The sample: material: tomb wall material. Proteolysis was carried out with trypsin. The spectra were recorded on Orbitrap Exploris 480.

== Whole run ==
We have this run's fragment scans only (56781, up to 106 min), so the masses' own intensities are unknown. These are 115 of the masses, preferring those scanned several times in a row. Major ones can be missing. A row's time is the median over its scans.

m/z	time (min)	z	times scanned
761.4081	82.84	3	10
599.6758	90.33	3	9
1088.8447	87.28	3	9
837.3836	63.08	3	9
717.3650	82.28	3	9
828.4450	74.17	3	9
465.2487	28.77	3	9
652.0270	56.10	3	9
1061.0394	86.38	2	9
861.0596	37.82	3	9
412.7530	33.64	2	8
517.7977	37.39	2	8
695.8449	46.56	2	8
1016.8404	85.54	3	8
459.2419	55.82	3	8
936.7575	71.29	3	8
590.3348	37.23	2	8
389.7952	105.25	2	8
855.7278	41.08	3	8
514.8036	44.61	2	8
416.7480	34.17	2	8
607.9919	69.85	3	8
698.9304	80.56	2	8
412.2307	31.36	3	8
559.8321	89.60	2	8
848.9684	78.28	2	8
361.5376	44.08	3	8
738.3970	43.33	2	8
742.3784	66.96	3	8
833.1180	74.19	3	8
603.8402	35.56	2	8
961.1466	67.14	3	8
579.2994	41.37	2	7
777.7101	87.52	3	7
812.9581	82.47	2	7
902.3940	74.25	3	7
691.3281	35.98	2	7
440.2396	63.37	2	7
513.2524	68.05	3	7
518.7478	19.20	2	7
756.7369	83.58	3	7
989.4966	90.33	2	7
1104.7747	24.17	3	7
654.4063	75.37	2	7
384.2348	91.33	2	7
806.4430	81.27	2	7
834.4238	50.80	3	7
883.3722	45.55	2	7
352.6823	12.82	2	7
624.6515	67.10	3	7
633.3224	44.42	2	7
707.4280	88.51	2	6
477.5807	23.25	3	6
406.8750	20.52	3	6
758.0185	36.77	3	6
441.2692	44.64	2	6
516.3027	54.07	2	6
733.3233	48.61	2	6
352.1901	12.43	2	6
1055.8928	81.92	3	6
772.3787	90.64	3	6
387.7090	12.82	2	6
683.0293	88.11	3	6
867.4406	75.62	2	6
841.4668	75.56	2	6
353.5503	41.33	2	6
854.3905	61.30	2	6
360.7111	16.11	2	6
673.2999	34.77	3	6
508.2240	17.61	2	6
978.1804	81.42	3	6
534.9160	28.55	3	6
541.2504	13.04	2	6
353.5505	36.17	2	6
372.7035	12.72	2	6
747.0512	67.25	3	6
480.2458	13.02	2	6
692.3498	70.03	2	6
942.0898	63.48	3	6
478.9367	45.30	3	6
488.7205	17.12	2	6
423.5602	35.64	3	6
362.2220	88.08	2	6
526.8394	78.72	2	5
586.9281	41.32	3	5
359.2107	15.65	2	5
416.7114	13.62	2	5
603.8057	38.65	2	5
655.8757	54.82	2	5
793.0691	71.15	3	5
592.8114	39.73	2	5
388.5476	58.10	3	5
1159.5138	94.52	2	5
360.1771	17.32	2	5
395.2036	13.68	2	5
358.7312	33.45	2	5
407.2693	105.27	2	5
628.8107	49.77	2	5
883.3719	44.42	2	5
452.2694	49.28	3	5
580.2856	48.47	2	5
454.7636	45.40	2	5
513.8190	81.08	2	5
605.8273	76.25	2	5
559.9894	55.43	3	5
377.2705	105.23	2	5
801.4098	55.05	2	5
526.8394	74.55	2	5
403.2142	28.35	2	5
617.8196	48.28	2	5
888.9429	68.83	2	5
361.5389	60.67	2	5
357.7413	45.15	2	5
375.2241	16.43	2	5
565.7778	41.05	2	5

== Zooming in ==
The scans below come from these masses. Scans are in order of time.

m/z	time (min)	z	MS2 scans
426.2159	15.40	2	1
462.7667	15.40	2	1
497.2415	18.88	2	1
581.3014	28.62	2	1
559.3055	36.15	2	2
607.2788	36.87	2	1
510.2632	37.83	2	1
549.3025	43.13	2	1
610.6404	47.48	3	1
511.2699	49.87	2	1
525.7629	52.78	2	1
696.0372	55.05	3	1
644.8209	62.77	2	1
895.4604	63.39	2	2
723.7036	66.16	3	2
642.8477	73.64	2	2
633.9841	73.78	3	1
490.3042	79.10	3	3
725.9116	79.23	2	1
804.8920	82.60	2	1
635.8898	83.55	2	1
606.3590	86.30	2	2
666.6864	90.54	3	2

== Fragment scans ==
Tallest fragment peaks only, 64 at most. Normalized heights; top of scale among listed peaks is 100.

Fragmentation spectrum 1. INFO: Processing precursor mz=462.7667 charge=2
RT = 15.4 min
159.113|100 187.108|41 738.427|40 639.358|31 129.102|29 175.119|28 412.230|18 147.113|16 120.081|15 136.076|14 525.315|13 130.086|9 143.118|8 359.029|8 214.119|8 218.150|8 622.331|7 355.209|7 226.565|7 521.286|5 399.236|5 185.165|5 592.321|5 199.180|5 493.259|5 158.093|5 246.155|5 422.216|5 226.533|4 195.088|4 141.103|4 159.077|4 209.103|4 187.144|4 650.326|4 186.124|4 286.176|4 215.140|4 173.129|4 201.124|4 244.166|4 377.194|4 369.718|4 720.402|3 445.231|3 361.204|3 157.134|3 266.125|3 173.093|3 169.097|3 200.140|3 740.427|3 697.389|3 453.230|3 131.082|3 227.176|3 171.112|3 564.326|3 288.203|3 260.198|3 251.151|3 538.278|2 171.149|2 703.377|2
Identified fragments: 129.102 y1-H2O, 130.086 y1-NH3, 143.118 internal IG-CO, 147.113 y1, 159.113 a2, 169.097 b2-H2O, 171.112 internal IG, 186.124 internal VN-CO, 187.108 b2, 195.088 internal GH, 200.140 y2-H2O, 201.124 y2-NH3, 209.103 internal HA, 214.119 internal VN, 218.150 y2, 266.125 internal GHA, 286.176 b3, 355.209 y3, 361.204 y7-NH3(2+), 369.718 y7(2+), 412.230 y4, 422.216 internal NIGH, 525.315 y5, 622.331 y6-NH3, 639.358 y6, 738.427 y7
Peptide call: SVVNIGHAK (very strong)

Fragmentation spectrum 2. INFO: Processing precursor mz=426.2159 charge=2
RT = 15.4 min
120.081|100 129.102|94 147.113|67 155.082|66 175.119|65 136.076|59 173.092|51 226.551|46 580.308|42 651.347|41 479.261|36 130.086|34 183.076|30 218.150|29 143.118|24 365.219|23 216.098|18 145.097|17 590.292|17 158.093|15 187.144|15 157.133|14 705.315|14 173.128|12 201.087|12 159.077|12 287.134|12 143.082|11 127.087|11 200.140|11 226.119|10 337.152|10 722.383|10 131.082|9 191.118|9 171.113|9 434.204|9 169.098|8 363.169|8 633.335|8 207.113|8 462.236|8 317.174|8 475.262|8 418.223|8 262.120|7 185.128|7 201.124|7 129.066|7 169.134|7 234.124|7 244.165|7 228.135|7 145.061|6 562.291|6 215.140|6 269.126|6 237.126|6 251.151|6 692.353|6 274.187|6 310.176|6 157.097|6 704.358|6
Identified fragments: 120.081 F immonium, 129.102 y1-H2O, 130.086 y1-NH3, 143.082 internal AA, 147.113 y1, 173.092 a2, 183.076 b2-H2O, 200.140 y2-H2O, 201.087 b2, 201.124 y2-NH3, 216.098 internal TN, 218.150 y2, 234.124 internal NF-CO, 262.120 internal NF, 269.126 internal ATN-H2O, 287.134 internal ATN, 317.174 y6-H2O(2+), 363.169 internal TNF, 365.219 y3, 434.204 internal ATNF, 462.236 y4-NH3, 479.261 y4, 580.308 y5, 633.335 y6-H2O, 651.347 y6, 705.315 b7, 722.383 y7
Peptide call: EAATNFAK (very strong)

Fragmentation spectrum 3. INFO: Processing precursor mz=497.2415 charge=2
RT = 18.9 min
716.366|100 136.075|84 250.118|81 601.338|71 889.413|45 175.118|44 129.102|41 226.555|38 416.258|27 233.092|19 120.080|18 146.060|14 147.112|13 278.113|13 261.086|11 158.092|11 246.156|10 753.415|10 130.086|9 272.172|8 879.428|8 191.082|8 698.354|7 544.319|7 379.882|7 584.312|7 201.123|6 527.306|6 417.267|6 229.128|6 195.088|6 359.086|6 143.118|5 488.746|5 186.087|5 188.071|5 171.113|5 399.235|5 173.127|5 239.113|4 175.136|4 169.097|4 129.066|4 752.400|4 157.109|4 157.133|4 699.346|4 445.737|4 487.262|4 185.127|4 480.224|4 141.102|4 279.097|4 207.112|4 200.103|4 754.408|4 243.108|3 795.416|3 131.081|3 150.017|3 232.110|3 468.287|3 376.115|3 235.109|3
Identified fragments: 136.075 Y immonium, 143.118 internal GL-CO, 157.109 y1-H2O, 157.133 internal LA-CO, 158.092 y1-NH3, 171.113 internal GL, 175.118 y1, 185.127 internal LA, 186.087 internal GQ, 229.128 y2-NH3, 243.108 internal GQG, 246.156 y2, 250.118 a2, 261.086 b2-NH3, 278.113 b2, 279.097 internal YD, 376.115 b3-NH3, 399.235 y4-NH3, 416.258 y4, 544.319 y5, 584.312 y6-NH3, 601.338 y6, 698.354 y7-H2O, 699.346 y7-NH3, 716.366 y7, 879.428 y8
Peptide call: NYDGQGLAR (very strong)

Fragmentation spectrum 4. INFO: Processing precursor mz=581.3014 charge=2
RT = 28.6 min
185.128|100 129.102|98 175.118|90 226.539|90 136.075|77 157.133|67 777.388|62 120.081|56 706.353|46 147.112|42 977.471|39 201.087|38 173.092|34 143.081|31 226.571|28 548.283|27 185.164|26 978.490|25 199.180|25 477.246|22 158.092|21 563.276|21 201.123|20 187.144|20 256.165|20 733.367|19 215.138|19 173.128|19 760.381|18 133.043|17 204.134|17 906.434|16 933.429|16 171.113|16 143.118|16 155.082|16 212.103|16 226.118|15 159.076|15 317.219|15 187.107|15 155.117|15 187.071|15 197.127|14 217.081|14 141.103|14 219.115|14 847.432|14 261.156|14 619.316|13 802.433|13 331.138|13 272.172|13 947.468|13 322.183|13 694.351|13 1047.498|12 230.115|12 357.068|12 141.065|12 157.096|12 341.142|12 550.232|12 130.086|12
Identified fragments: 129.102 y1-H2O, 130.086 y1-NH3, 133.043 C(cam) immonium, 147.112 y1, 157.133 a2, 185.128 b2, 187.107 y2-NH3, 204.134 y2, 212.103 internal ASA-H2O, 230.115 internal ASA, 256.165 b3, 317.219 y3, 477.246 y4, 548.283 y5, 619.316 y6, 706.353 y7, 777.388 y8, 906.434 y9, 977.471 y10
Peptide call: LAAEASAAC[Carbamidomethyl]LGK (very strong)

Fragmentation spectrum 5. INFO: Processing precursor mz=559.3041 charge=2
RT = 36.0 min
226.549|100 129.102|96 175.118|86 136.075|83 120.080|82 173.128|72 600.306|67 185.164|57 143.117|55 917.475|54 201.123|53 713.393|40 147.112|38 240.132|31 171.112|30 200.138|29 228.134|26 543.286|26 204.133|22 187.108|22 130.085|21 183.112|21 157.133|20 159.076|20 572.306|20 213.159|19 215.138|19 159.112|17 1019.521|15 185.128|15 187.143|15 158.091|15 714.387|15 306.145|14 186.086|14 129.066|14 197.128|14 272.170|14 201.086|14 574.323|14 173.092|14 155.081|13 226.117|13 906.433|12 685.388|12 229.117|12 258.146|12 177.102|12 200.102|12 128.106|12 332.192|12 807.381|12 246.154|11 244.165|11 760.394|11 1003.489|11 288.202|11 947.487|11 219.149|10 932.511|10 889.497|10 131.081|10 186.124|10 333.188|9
Identified fragments: 120.080 F immonium, 129.102 y1-H2O, 130.085 y1-NH3, 147.112 y1, 173.128 a2, 183.112 b2-H2O, 186.086 internal GAG, 186.124 y2-H2O, 187.108 y2-NH3, 201.123 b2, 204.133 y2, 240.132 b3-H2O, 258.146 b3, 306.145 internal TGF, 332.192 y4, 543.286 y6, 600.306 y7, 713.393 y8, 917.475 y10
Peptide call: VTGFLGPNGAGK (very strong)

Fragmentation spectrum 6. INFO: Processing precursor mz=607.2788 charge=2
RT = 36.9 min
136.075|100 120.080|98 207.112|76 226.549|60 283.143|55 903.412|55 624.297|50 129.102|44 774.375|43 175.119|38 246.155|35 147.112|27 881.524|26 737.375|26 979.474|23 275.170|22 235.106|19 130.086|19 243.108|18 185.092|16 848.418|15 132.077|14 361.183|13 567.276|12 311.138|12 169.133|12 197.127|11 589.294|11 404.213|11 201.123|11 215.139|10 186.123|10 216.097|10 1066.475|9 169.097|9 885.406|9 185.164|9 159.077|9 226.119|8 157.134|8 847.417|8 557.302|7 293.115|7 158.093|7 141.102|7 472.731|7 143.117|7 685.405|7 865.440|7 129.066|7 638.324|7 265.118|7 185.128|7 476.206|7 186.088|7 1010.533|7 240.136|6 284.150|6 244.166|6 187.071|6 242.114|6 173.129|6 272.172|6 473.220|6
Identified fragments: 120.080 F immonium, 136.075 Y immonium, 158.093 y1-NH3, 159.077 internal EG-CO, 175.119 y1, 186.088 internal GQ, 187.071 internal EG, 246.155 y2, 265.118 internal YE-CO, 283.143 a2, 293.115 internal YE, 311.138 b2, 361.183 y3, 476.206 y4, 589.294 y5, 774.375 y7, 885.406 y8-H2O, 903.412 y8, 1066.475 y9
Peptide call: FYEGQLDDAR (very strong)

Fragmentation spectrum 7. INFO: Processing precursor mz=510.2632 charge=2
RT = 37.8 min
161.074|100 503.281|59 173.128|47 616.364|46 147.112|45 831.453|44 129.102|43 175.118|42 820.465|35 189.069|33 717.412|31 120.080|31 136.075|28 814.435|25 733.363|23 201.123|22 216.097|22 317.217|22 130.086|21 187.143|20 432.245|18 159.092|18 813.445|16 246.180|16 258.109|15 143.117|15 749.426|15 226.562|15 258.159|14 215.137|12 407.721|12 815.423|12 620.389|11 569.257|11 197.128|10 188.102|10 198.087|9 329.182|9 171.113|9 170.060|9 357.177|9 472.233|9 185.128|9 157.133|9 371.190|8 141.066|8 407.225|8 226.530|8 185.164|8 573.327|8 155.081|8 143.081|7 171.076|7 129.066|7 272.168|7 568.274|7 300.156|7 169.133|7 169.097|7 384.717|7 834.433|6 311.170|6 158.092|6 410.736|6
Identified fragments: 129.102 y1-H2O, 130.086 y1-NH3, 143.117 internal AV-CO, 147.112 y1, 157.133 internal LA-CO, 161.074 a2, 171.113 internal AV, 185.128 internal LA, 187.143 internal TL-CO, 188.102 internal NT-CO, 189.069 b2, 197.128 internal TL-H2O, 198.087 internal NT-H2O, 215.137 internal TL, 216.097 internal NT, 246.180 y2, 258.109 internal ADA, 300.156 internal LAD, 311.170 internal NTL-H2O, 317.217 y3, 329.182 internal NTL, 357.177 internal ADAV, 371.190 internal LADA, 407.225 y8-H2O(2+), 407.721 y8-NH3(2+), 432.245 y4, 503.281 y5, 616.364 y6, 717.412 y7, 813.445 y8-H2O, 814.435 y8-NH3, 831.453 y8
Peptide call: GMNTLADAVK (very strong)

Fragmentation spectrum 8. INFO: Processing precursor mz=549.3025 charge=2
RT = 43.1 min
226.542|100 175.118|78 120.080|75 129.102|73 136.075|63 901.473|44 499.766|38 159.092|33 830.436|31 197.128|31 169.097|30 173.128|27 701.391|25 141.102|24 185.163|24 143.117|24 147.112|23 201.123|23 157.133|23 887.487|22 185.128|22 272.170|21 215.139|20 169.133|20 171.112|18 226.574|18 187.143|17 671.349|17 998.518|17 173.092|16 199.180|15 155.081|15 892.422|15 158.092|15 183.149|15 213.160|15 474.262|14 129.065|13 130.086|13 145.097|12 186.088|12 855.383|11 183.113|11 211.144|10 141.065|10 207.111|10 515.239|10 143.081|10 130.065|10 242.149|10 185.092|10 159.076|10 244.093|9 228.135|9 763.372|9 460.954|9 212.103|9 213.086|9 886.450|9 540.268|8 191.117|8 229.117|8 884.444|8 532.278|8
Identified fragments: 158.092 y1-NH3, 169.133 a2, 175.118 y1, 197.128 b2, 474.262 y4, 499.766 y9(2+), 701.391 y6, 830.436 y7, 884.444 y8-NH3, 901.473 y8, 998.518 y9
Peptide call: VPAENLLGER (weak); alternatively VPAGDALAVER (weak)
Different peptides fit this precursor.

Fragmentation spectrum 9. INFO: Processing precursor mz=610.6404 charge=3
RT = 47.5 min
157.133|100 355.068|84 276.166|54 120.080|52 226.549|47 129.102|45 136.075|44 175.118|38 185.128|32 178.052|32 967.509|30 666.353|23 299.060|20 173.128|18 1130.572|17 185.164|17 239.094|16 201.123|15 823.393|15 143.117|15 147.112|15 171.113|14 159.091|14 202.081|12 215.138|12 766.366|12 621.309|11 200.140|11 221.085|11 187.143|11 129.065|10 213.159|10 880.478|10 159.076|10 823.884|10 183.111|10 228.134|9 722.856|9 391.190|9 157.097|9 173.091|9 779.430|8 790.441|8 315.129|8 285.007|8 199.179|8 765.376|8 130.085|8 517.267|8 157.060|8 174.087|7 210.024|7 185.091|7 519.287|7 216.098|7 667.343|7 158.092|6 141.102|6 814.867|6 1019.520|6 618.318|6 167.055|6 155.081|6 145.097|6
Identified fragments: 120.080 F immonium, 136.075 Y immonium, 158.092 y1-NH3, 173.128 a2, 175.118 y1, 183.111 b2-H2O, 201.123 b2, 276.166 y2, 315.129 internal GEQ, 391.190 y3, 519.287 y4, 621.309 y10-NH3(2+), 666.353 y5, 722.856 y12(2+), 779.430 y6, 880.478 y7, 967.509 y8, 1130.572 y9
Peptide call: SINAGEQYSTIFKDTR (very strong)

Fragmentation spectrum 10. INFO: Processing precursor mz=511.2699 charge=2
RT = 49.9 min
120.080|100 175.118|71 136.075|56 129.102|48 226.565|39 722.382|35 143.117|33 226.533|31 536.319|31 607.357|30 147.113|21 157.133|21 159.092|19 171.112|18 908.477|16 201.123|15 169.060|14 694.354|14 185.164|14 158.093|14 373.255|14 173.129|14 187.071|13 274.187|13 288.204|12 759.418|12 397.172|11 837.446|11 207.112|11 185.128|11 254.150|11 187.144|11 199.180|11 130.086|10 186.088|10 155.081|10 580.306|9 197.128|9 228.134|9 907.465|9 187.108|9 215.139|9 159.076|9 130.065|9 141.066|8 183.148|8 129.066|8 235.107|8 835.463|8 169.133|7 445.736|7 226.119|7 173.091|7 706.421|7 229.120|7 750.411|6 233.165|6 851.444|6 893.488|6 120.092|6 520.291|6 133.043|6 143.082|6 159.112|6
Identified fragments: 136.075 Y immonium, 158.093 y1-NH3, 159.076 a2, 169.060 b2-H2O, 175.118 y1, 187.071 b2, 274.187 y2, 373.255 y3, 397.172 b4-H2O, 536.319 y4, 607.357 y5, 722.382 y6, 835.463 y7
Peptide call: EGLDAYVVR (very strong)

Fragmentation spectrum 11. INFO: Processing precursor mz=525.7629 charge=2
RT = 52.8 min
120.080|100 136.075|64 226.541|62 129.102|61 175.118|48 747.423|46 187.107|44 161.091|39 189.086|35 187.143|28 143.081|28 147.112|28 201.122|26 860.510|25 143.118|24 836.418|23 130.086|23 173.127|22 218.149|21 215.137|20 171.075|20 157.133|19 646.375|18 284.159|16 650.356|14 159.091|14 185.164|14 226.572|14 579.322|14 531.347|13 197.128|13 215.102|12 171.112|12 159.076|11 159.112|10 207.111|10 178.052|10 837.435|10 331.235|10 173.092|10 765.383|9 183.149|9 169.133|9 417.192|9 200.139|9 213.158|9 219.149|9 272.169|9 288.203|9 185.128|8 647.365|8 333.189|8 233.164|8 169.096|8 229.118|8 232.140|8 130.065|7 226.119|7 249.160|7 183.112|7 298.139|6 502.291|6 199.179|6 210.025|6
Identified fragments: 120.080 F immonium, 175.118 y1, 187.107 a2, 215.102 b2, 232.140 y2, 333.189 y3, 579.322 y5, 650.356 y6, 765.383 y7, 836.418 y8
Peptide call: DVADAFVTGR (very strong)

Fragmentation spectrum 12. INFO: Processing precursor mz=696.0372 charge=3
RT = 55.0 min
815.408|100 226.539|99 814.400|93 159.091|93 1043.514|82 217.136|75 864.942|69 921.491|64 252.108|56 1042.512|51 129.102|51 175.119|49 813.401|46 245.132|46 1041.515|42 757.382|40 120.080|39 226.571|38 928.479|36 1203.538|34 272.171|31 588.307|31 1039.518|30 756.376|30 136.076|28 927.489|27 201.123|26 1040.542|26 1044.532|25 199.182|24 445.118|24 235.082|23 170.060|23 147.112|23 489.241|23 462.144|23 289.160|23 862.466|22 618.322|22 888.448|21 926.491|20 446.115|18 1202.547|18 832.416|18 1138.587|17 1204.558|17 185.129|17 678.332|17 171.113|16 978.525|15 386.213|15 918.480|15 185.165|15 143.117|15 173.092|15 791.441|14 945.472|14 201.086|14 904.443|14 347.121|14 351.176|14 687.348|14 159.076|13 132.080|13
Identified fragments: 175.119 y1, 217.136 a2, 245.132 b2, 289.160 y2, 489.241 y4, 588.307 y5, 864.942 y15(2+), 921.491 y16(2+), 945.472 y8
Peptide call: MLISQRPTLTEEVVAENR (strong)

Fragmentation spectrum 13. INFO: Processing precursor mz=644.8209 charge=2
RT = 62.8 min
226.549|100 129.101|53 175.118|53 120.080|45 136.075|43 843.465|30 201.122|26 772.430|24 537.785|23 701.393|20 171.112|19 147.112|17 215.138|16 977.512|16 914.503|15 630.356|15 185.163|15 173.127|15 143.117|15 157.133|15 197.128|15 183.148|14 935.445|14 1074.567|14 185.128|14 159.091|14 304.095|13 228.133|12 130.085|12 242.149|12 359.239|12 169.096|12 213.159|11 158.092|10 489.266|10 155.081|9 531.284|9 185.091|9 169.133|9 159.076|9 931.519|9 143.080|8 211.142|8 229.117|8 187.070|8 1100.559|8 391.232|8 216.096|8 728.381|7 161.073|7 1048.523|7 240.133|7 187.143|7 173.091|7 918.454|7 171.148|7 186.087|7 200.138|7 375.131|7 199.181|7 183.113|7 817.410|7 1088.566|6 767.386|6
Identified fragments: 158.092 y1-NH3, 161.073 a2, 175.118 y1, 228.133 internal AVG, 242.149 internal AAV, 304.095 b3, 359.239 y3, 375.131 b4, 531.284 y5, 630.356 y6, 701.393 y7, 772.430 y8, 843.465 y9, 914.503 y10, 1100.559 y12
Peptide call: GMDAAAAAVGDALR (very strong)

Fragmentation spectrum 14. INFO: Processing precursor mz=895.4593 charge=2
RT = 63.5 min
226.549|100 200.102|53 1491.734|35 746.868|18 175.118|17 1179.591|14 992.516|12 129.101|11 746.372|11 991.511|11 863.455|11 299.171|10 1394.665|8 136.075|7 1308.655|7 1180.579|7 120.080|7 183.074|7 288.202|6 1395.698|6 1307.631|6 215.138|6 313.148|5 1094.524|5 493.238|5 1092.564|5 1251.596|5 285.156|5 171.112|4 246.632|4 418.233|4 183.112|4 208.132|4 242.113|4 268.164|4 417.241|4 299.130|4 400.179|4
Identified fragments: 120.080 F immonium, 171.112 internal AV, 175.118 y1, 183.074 b2-NH3, 200.102 b2, 242.113 internal PSG, 288.202 y2, 299.171 b3, 313.148 internal PSGA, 400.179 internal PSGAS, 417.241 y3, 746.372 y15(2+), 746.868 y15(2+) M+1, 863.455 y7, 991.511 y9, 992.516 y9 M+1, 1092.564 y10, 1179.591 y11, 1394.665 y14, 1491.734 y15
Peptide call: AQVPSGASTGAFEAVELR (very strong)

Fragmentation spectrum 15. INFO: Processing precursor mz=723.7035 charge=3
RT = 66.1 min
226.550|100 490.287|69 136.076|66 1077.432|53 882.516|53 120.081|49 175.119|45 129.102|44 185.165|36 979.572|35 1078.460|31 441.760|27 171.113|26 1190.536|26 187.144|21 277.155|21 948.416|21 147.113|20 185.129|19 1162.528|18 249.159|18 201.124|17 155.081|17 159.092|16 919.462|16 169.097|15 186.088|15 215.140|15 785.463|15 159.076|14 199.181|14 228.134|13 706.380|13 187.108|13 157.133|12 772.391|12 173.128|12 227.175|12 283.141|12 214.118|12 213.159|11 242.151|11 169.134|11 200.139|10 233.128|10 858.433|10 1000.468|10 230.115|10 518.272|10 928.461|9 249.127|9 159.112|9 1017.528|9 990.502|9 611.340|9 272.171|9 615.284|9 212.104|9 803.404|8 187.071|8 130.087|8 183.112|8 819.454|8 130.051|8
Identified fragments: 120.081 F immonium, 175.119 y1, 441.760 y8(2+), 490.287 y9(2+), 518.272 b4, 611.340 y11(2+), 785.463 y7, 882.516 y8, 948.416 b8, 979.572 y9, 1077.432 b9, 1190.536 b10
Peptide call: VFDREEGDELPPGVNQLVR (strong)

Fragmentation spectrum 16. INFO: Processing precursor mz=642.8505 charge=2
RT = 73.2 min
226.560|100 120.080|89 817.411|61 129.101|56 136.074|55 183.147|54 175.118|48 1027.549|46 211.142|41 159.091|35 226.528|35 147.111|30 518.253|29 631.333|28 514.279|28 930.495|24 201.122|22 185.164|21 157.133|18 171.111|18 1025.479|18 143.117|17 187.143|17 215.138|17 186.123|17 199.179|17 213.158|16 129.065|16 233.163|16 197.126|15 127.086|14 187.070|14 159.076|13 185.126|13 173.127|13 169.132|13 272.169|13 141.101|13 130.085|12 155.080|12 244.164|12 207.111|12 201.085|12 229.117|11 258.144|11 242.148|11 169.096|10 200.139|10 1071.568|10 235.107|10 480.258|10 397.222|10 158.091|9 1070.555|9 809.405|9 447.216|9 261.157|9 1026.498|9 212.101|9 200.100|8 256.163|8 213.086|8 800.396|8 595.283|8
Identified fragments: 129.101 y1-H2O, 130.085 y1-NH3, 147.111 y1, 159.091 W immonium, 242.148 internal IAG, 258.144 b3, 397.222 internal PLW, 447.216 y5, 514.279 y10(2+), 518.253 y6, 631.333 y7, 800.396 y8-NH3, 817.411 y8, 930.495 y9, 1027.549 y10
Peptide call: SGIPLWIAGGGEK (very strong)

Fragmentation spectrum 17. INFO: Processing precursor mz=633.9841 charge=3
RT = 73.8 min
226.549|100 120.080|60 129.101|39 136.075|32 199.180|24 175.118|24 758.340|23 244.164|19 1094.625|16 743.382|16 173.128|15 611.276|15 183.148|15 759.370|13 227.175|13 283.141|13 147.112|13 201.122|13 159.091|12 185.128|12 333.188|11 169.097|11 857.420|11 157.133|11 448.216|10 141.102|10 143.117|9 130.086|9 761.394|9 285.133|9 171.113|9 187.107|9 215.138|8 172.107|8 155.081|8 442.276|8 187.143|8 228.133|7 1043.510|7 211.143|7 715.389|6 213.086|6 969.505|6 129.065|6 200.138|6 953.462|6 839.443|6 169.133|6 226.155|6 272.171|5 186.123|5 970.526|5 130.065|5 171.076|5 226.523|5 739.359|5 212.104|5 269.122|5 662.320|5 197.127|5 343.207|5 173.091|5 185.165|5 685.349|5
Identified fragments: 120.080 F immonium, 136.075 Y immonium, 175.118 y1, 283.141 internal PGQ, 285.133 b2, 333.188 y3, 448.216 y4, 611.276 y5, 662.320 b5, 743.382 b6-H2O, 758.340 y6, 761.394 b6, 857.420 y7
Peptide call: FHLYTVPGQVFYDASR (very strong)

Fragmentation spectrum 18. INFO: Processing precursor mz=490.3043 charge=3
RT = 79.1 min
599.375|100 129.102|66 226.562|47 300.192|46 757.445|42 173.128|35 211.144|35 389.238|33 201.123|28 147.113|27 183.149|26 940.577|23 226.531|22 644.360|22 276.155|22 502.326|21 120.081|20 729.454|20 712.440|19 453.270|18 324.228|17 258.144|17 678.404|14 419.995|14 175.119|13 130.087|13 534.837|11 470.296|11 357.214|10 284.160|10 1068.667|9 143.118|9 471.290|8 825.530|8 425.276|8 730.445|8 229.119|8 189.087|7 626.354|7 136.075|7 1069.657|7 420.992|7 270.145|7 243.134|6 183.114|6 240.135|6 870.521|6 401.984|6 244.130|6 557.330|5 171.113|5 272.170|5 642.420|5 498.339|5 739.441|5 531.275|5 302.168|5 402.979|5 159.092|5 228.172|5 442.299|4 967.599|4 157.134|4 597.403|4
Identified fragments: 129.102 y1-H2O, 130.087 y1-NH3, 147.113 y1, 173.128 a2, 183.114 b2-H2O, 183.149 internal LP-CO, 189.087 internal ST, 201.123 b2, 211.144 internal LP, 228.172 internal VK, 229.119 internal DL, 243.134 internal LE, 244.130 internal KD, 258.144 y2-H2O, 276.155 y2, 284.160 b3-H2O, 300.192 y5(2+), 302.168 b3, 324.228 internal LLP, 357.214 internal KDL, 389.238 y3, 453.270 internal PLLE, 470.296 internal KDLL, 502.326 y4, 534.837 y9(2+), 599.375 y5, 626.354 b6-H2O, 644.360 b6, 678.404 y12(2+), 729.454 a7, 739.441 b7-H2O, 757.445 b7, 825.530 y7, 870.521 b8, 940.577 y8, 1068.667 y9
Peptide call: ISTVKDLLPLLEK (very strong)

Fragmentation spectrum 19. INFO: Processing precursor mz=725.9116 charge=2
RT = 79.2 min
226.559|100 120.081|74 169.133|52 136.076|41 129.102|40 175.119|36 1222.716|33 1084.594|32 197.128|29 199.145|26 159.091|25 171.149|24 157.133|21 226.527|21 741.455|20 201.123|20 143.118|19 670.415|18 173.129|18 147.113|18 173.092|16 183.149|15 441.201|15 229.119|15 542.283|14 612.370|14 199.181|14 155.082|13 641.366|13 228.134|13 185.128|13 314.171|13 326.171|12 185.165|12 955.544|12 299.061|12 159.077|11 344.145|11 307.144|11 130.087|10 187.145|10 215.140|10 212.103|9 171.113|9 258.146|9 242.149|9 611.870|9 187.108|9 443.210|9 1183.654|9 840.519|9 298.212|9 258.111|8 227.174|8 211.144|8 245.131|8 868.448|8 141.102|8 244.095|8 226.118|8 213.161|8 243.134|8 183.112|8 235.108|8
Identified fragments: 129.102 y1-H2O, 130.087 y1-NH3, 143.118 a2, 147.113 y1, 171.113 b2, 670.415 y6, 741.455 y7, 840.519 y8, 955.544 y9, 1084.594 y10, 1183.654 y11
Peptide call: GLPVEDVAPEALLK (strong)

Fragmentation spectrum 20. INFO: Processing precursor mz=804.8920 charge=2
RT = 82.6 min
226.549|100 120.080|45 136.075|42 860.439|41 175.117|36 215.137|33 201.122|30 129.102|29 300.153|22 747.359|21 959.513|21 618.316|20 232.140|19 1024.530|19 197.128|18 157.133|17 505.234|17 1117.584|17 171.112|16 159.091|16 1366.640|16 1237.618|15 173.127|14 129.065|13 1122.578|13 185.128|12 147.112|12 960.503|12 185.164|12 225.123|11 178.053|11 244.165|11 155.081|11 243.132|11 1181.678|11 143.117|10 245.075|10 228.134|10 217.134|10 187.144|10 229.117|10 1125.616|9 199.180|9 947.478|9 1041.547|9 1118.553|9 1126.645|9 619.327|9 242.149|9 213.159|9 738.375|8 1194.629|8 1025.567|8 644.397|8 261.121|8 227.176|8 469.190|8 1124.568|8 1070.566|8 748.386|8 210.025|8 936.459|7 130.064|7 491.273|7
Identified fragments: 136.075 Y immonium, 175.117 y1, 215.137 a2, 225.123 b2-H2O, 232.140 y2, 243.132 b2, 300.153 internal ELG, 469.190 b4-H2O, 505.234 y5, 618.316 y6, 747.359 y7, 860.439 y8, 959.513 y9, 1122.578 y10, 1237.618 y11, 1366.640 y12
Peptide call: EIEDYVLELGTDGR (very strong)

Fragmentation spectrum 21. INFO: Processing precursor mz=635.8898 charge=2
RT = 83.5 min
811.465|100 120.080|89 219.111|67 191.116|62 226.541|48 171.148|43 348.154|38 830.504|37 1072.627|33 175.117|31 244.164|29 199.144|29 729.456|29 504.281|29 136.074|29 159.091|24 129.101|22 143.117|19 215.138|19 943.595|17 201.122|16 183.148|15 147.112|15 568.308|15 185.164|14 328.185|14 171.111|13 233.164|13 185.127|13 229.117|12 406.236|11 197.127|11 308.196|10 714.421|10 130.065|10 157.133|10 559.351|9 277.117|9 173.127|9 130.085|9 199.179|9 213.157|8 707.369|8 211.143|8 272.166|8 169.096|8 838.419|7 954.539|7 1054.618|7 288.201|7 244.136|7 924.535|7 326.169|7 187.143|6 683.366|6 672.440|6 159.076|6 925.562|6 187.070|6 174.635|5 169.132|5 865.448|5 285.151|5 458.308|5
Identified fragments: 171.148 a2, 175.117 y1, 199.144 b2, 288.201 y2, 328.185 b3, 458.308 y4, 559.351 y5, 672.440 y6, 729.456 y7, 830.504 y8, 925.562 y9-H2O, 943.595 y9, 1054.618 y10-H2O, 1072.627 y10
Peptide call: VVELTGLTGILR (very strong)

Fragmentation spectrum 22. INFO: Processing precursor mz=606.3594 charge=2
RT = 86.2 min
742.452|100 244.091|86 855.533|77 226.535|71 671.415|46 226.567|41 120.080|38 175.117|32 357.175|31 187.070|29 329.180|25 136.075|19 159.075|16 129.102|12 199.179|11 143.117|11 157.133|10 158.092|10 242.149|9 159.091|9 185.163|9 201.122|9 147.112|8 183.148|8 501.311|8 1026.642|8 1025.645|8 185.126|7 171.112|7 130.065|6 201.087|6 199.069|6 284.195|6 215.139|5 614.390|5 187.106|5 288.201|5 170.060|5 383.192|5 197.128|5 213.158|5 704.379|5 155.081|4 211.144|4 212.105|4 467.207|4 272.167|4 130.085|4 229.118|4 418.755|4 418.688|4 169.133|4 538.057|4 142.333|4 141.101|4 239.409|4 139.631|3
Identified fragments: 143.117 internal GL-CO, 157.133 internal IA-CO, 158.092 y1-NH3, 159.075 a2, 171.112 internal GL, 175.117 y1, 185.126 internal IA, 185.163 internal VL-CO, 187.070 b2, 213.158 internal VL, 242.149 internal AGL, 244.091 b3, 284.195 internal GLI, 288.201 y2, 329.180 a4, 357.175 b4, 501.311 y4, 614.390 y5, 671.415 y6, 742.452 y7, 855.533 y8, 1025.645 y10, 1026.642 y10 M+1
Peptide call: DAGLIAGLNVLR (very strong)

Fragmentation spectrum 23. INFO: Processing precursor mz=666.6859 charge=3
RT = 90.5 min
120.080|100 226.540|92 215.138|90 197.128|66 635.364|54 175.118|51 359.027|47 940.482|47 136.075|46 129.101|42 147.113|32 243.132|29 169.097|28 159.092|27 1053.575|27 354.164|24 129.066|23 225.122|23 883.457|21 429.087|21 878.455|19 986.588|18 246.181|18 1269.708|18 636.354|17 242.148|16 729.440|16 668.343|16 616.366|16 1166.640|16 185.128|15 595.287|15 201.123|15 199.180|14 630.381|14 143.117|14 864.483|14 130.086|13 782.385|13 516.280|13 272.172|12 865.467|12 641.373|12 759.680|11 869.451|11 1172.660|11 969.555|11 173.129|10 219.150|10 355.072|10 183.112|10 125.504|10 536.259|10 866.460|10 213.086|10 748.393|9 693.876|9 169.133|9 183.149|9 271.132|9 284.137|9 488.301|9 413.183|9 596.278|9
Identified fragments: 129.101 y1-H2O, 130.086 y1-NH3, 147.113 y1, 159.092 W immonium, 215.138 a2, 225.122 b2-H2O, 242.148 internal IGA, 243.132 b2, 246.181 y2, 354.164 b3-H2O, 488.301 y4, 596.278 b5-H2O, 616.366 y6, 635.364 y11(2+), 729.440 y7, 748.393 y13-H2O(2+), 869.451 y15-H2O(2+), 878.455 y15(2+), 969.555 y9-NH3, 986.588 y9, 1172.660 y10, 1269.708 y11
Peptide call: EIELEDPWEKIGAELVK (very strong)

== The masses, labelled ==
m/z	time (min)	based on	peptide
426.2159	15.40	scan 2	EAATNFAK
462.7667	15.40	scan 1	SVVNIGHAK
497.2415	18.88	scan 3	NYDGQGLAR
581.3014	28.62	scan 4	LAAEASAAC[Carbamidomethyl]LGK
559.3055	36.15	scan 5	VTGFLGPNGAGK
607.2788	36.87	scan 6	FYEGQLDDAR
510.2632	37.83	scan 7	GMNTLADAVK
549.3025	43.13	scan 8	VPAENLLGER (uncertain)
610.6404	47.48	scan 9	SINAGEQYSTIFKDTR
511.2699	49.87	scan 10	EGLDAYVVR
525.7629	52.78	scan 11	DVADAFVTGR
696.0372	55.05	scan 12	MLISQRPTLTEEVVAENR
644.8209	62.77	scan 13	GMDAAAAAVGDALR
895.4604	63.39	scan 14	AQVPSGASTGAFEAVELR
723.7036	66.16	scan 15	VFDREEGDELPPGVNQLVR
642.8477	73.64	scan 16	SGIPLWIAGGGEK
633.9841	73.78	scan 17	FHLYTVPGQVFYDASR
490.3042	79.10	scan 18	ISTVKDLLPLLEK
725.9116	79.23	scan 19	GLPVEDVAPEALLK
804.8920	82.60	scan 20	EIEDYVLELGTDGR
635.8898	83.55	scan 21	VVELTGLTGILR
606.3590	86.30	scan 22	DAGLIAGLNVLR
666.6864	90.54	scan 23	EIELEDPWEKIGAELVK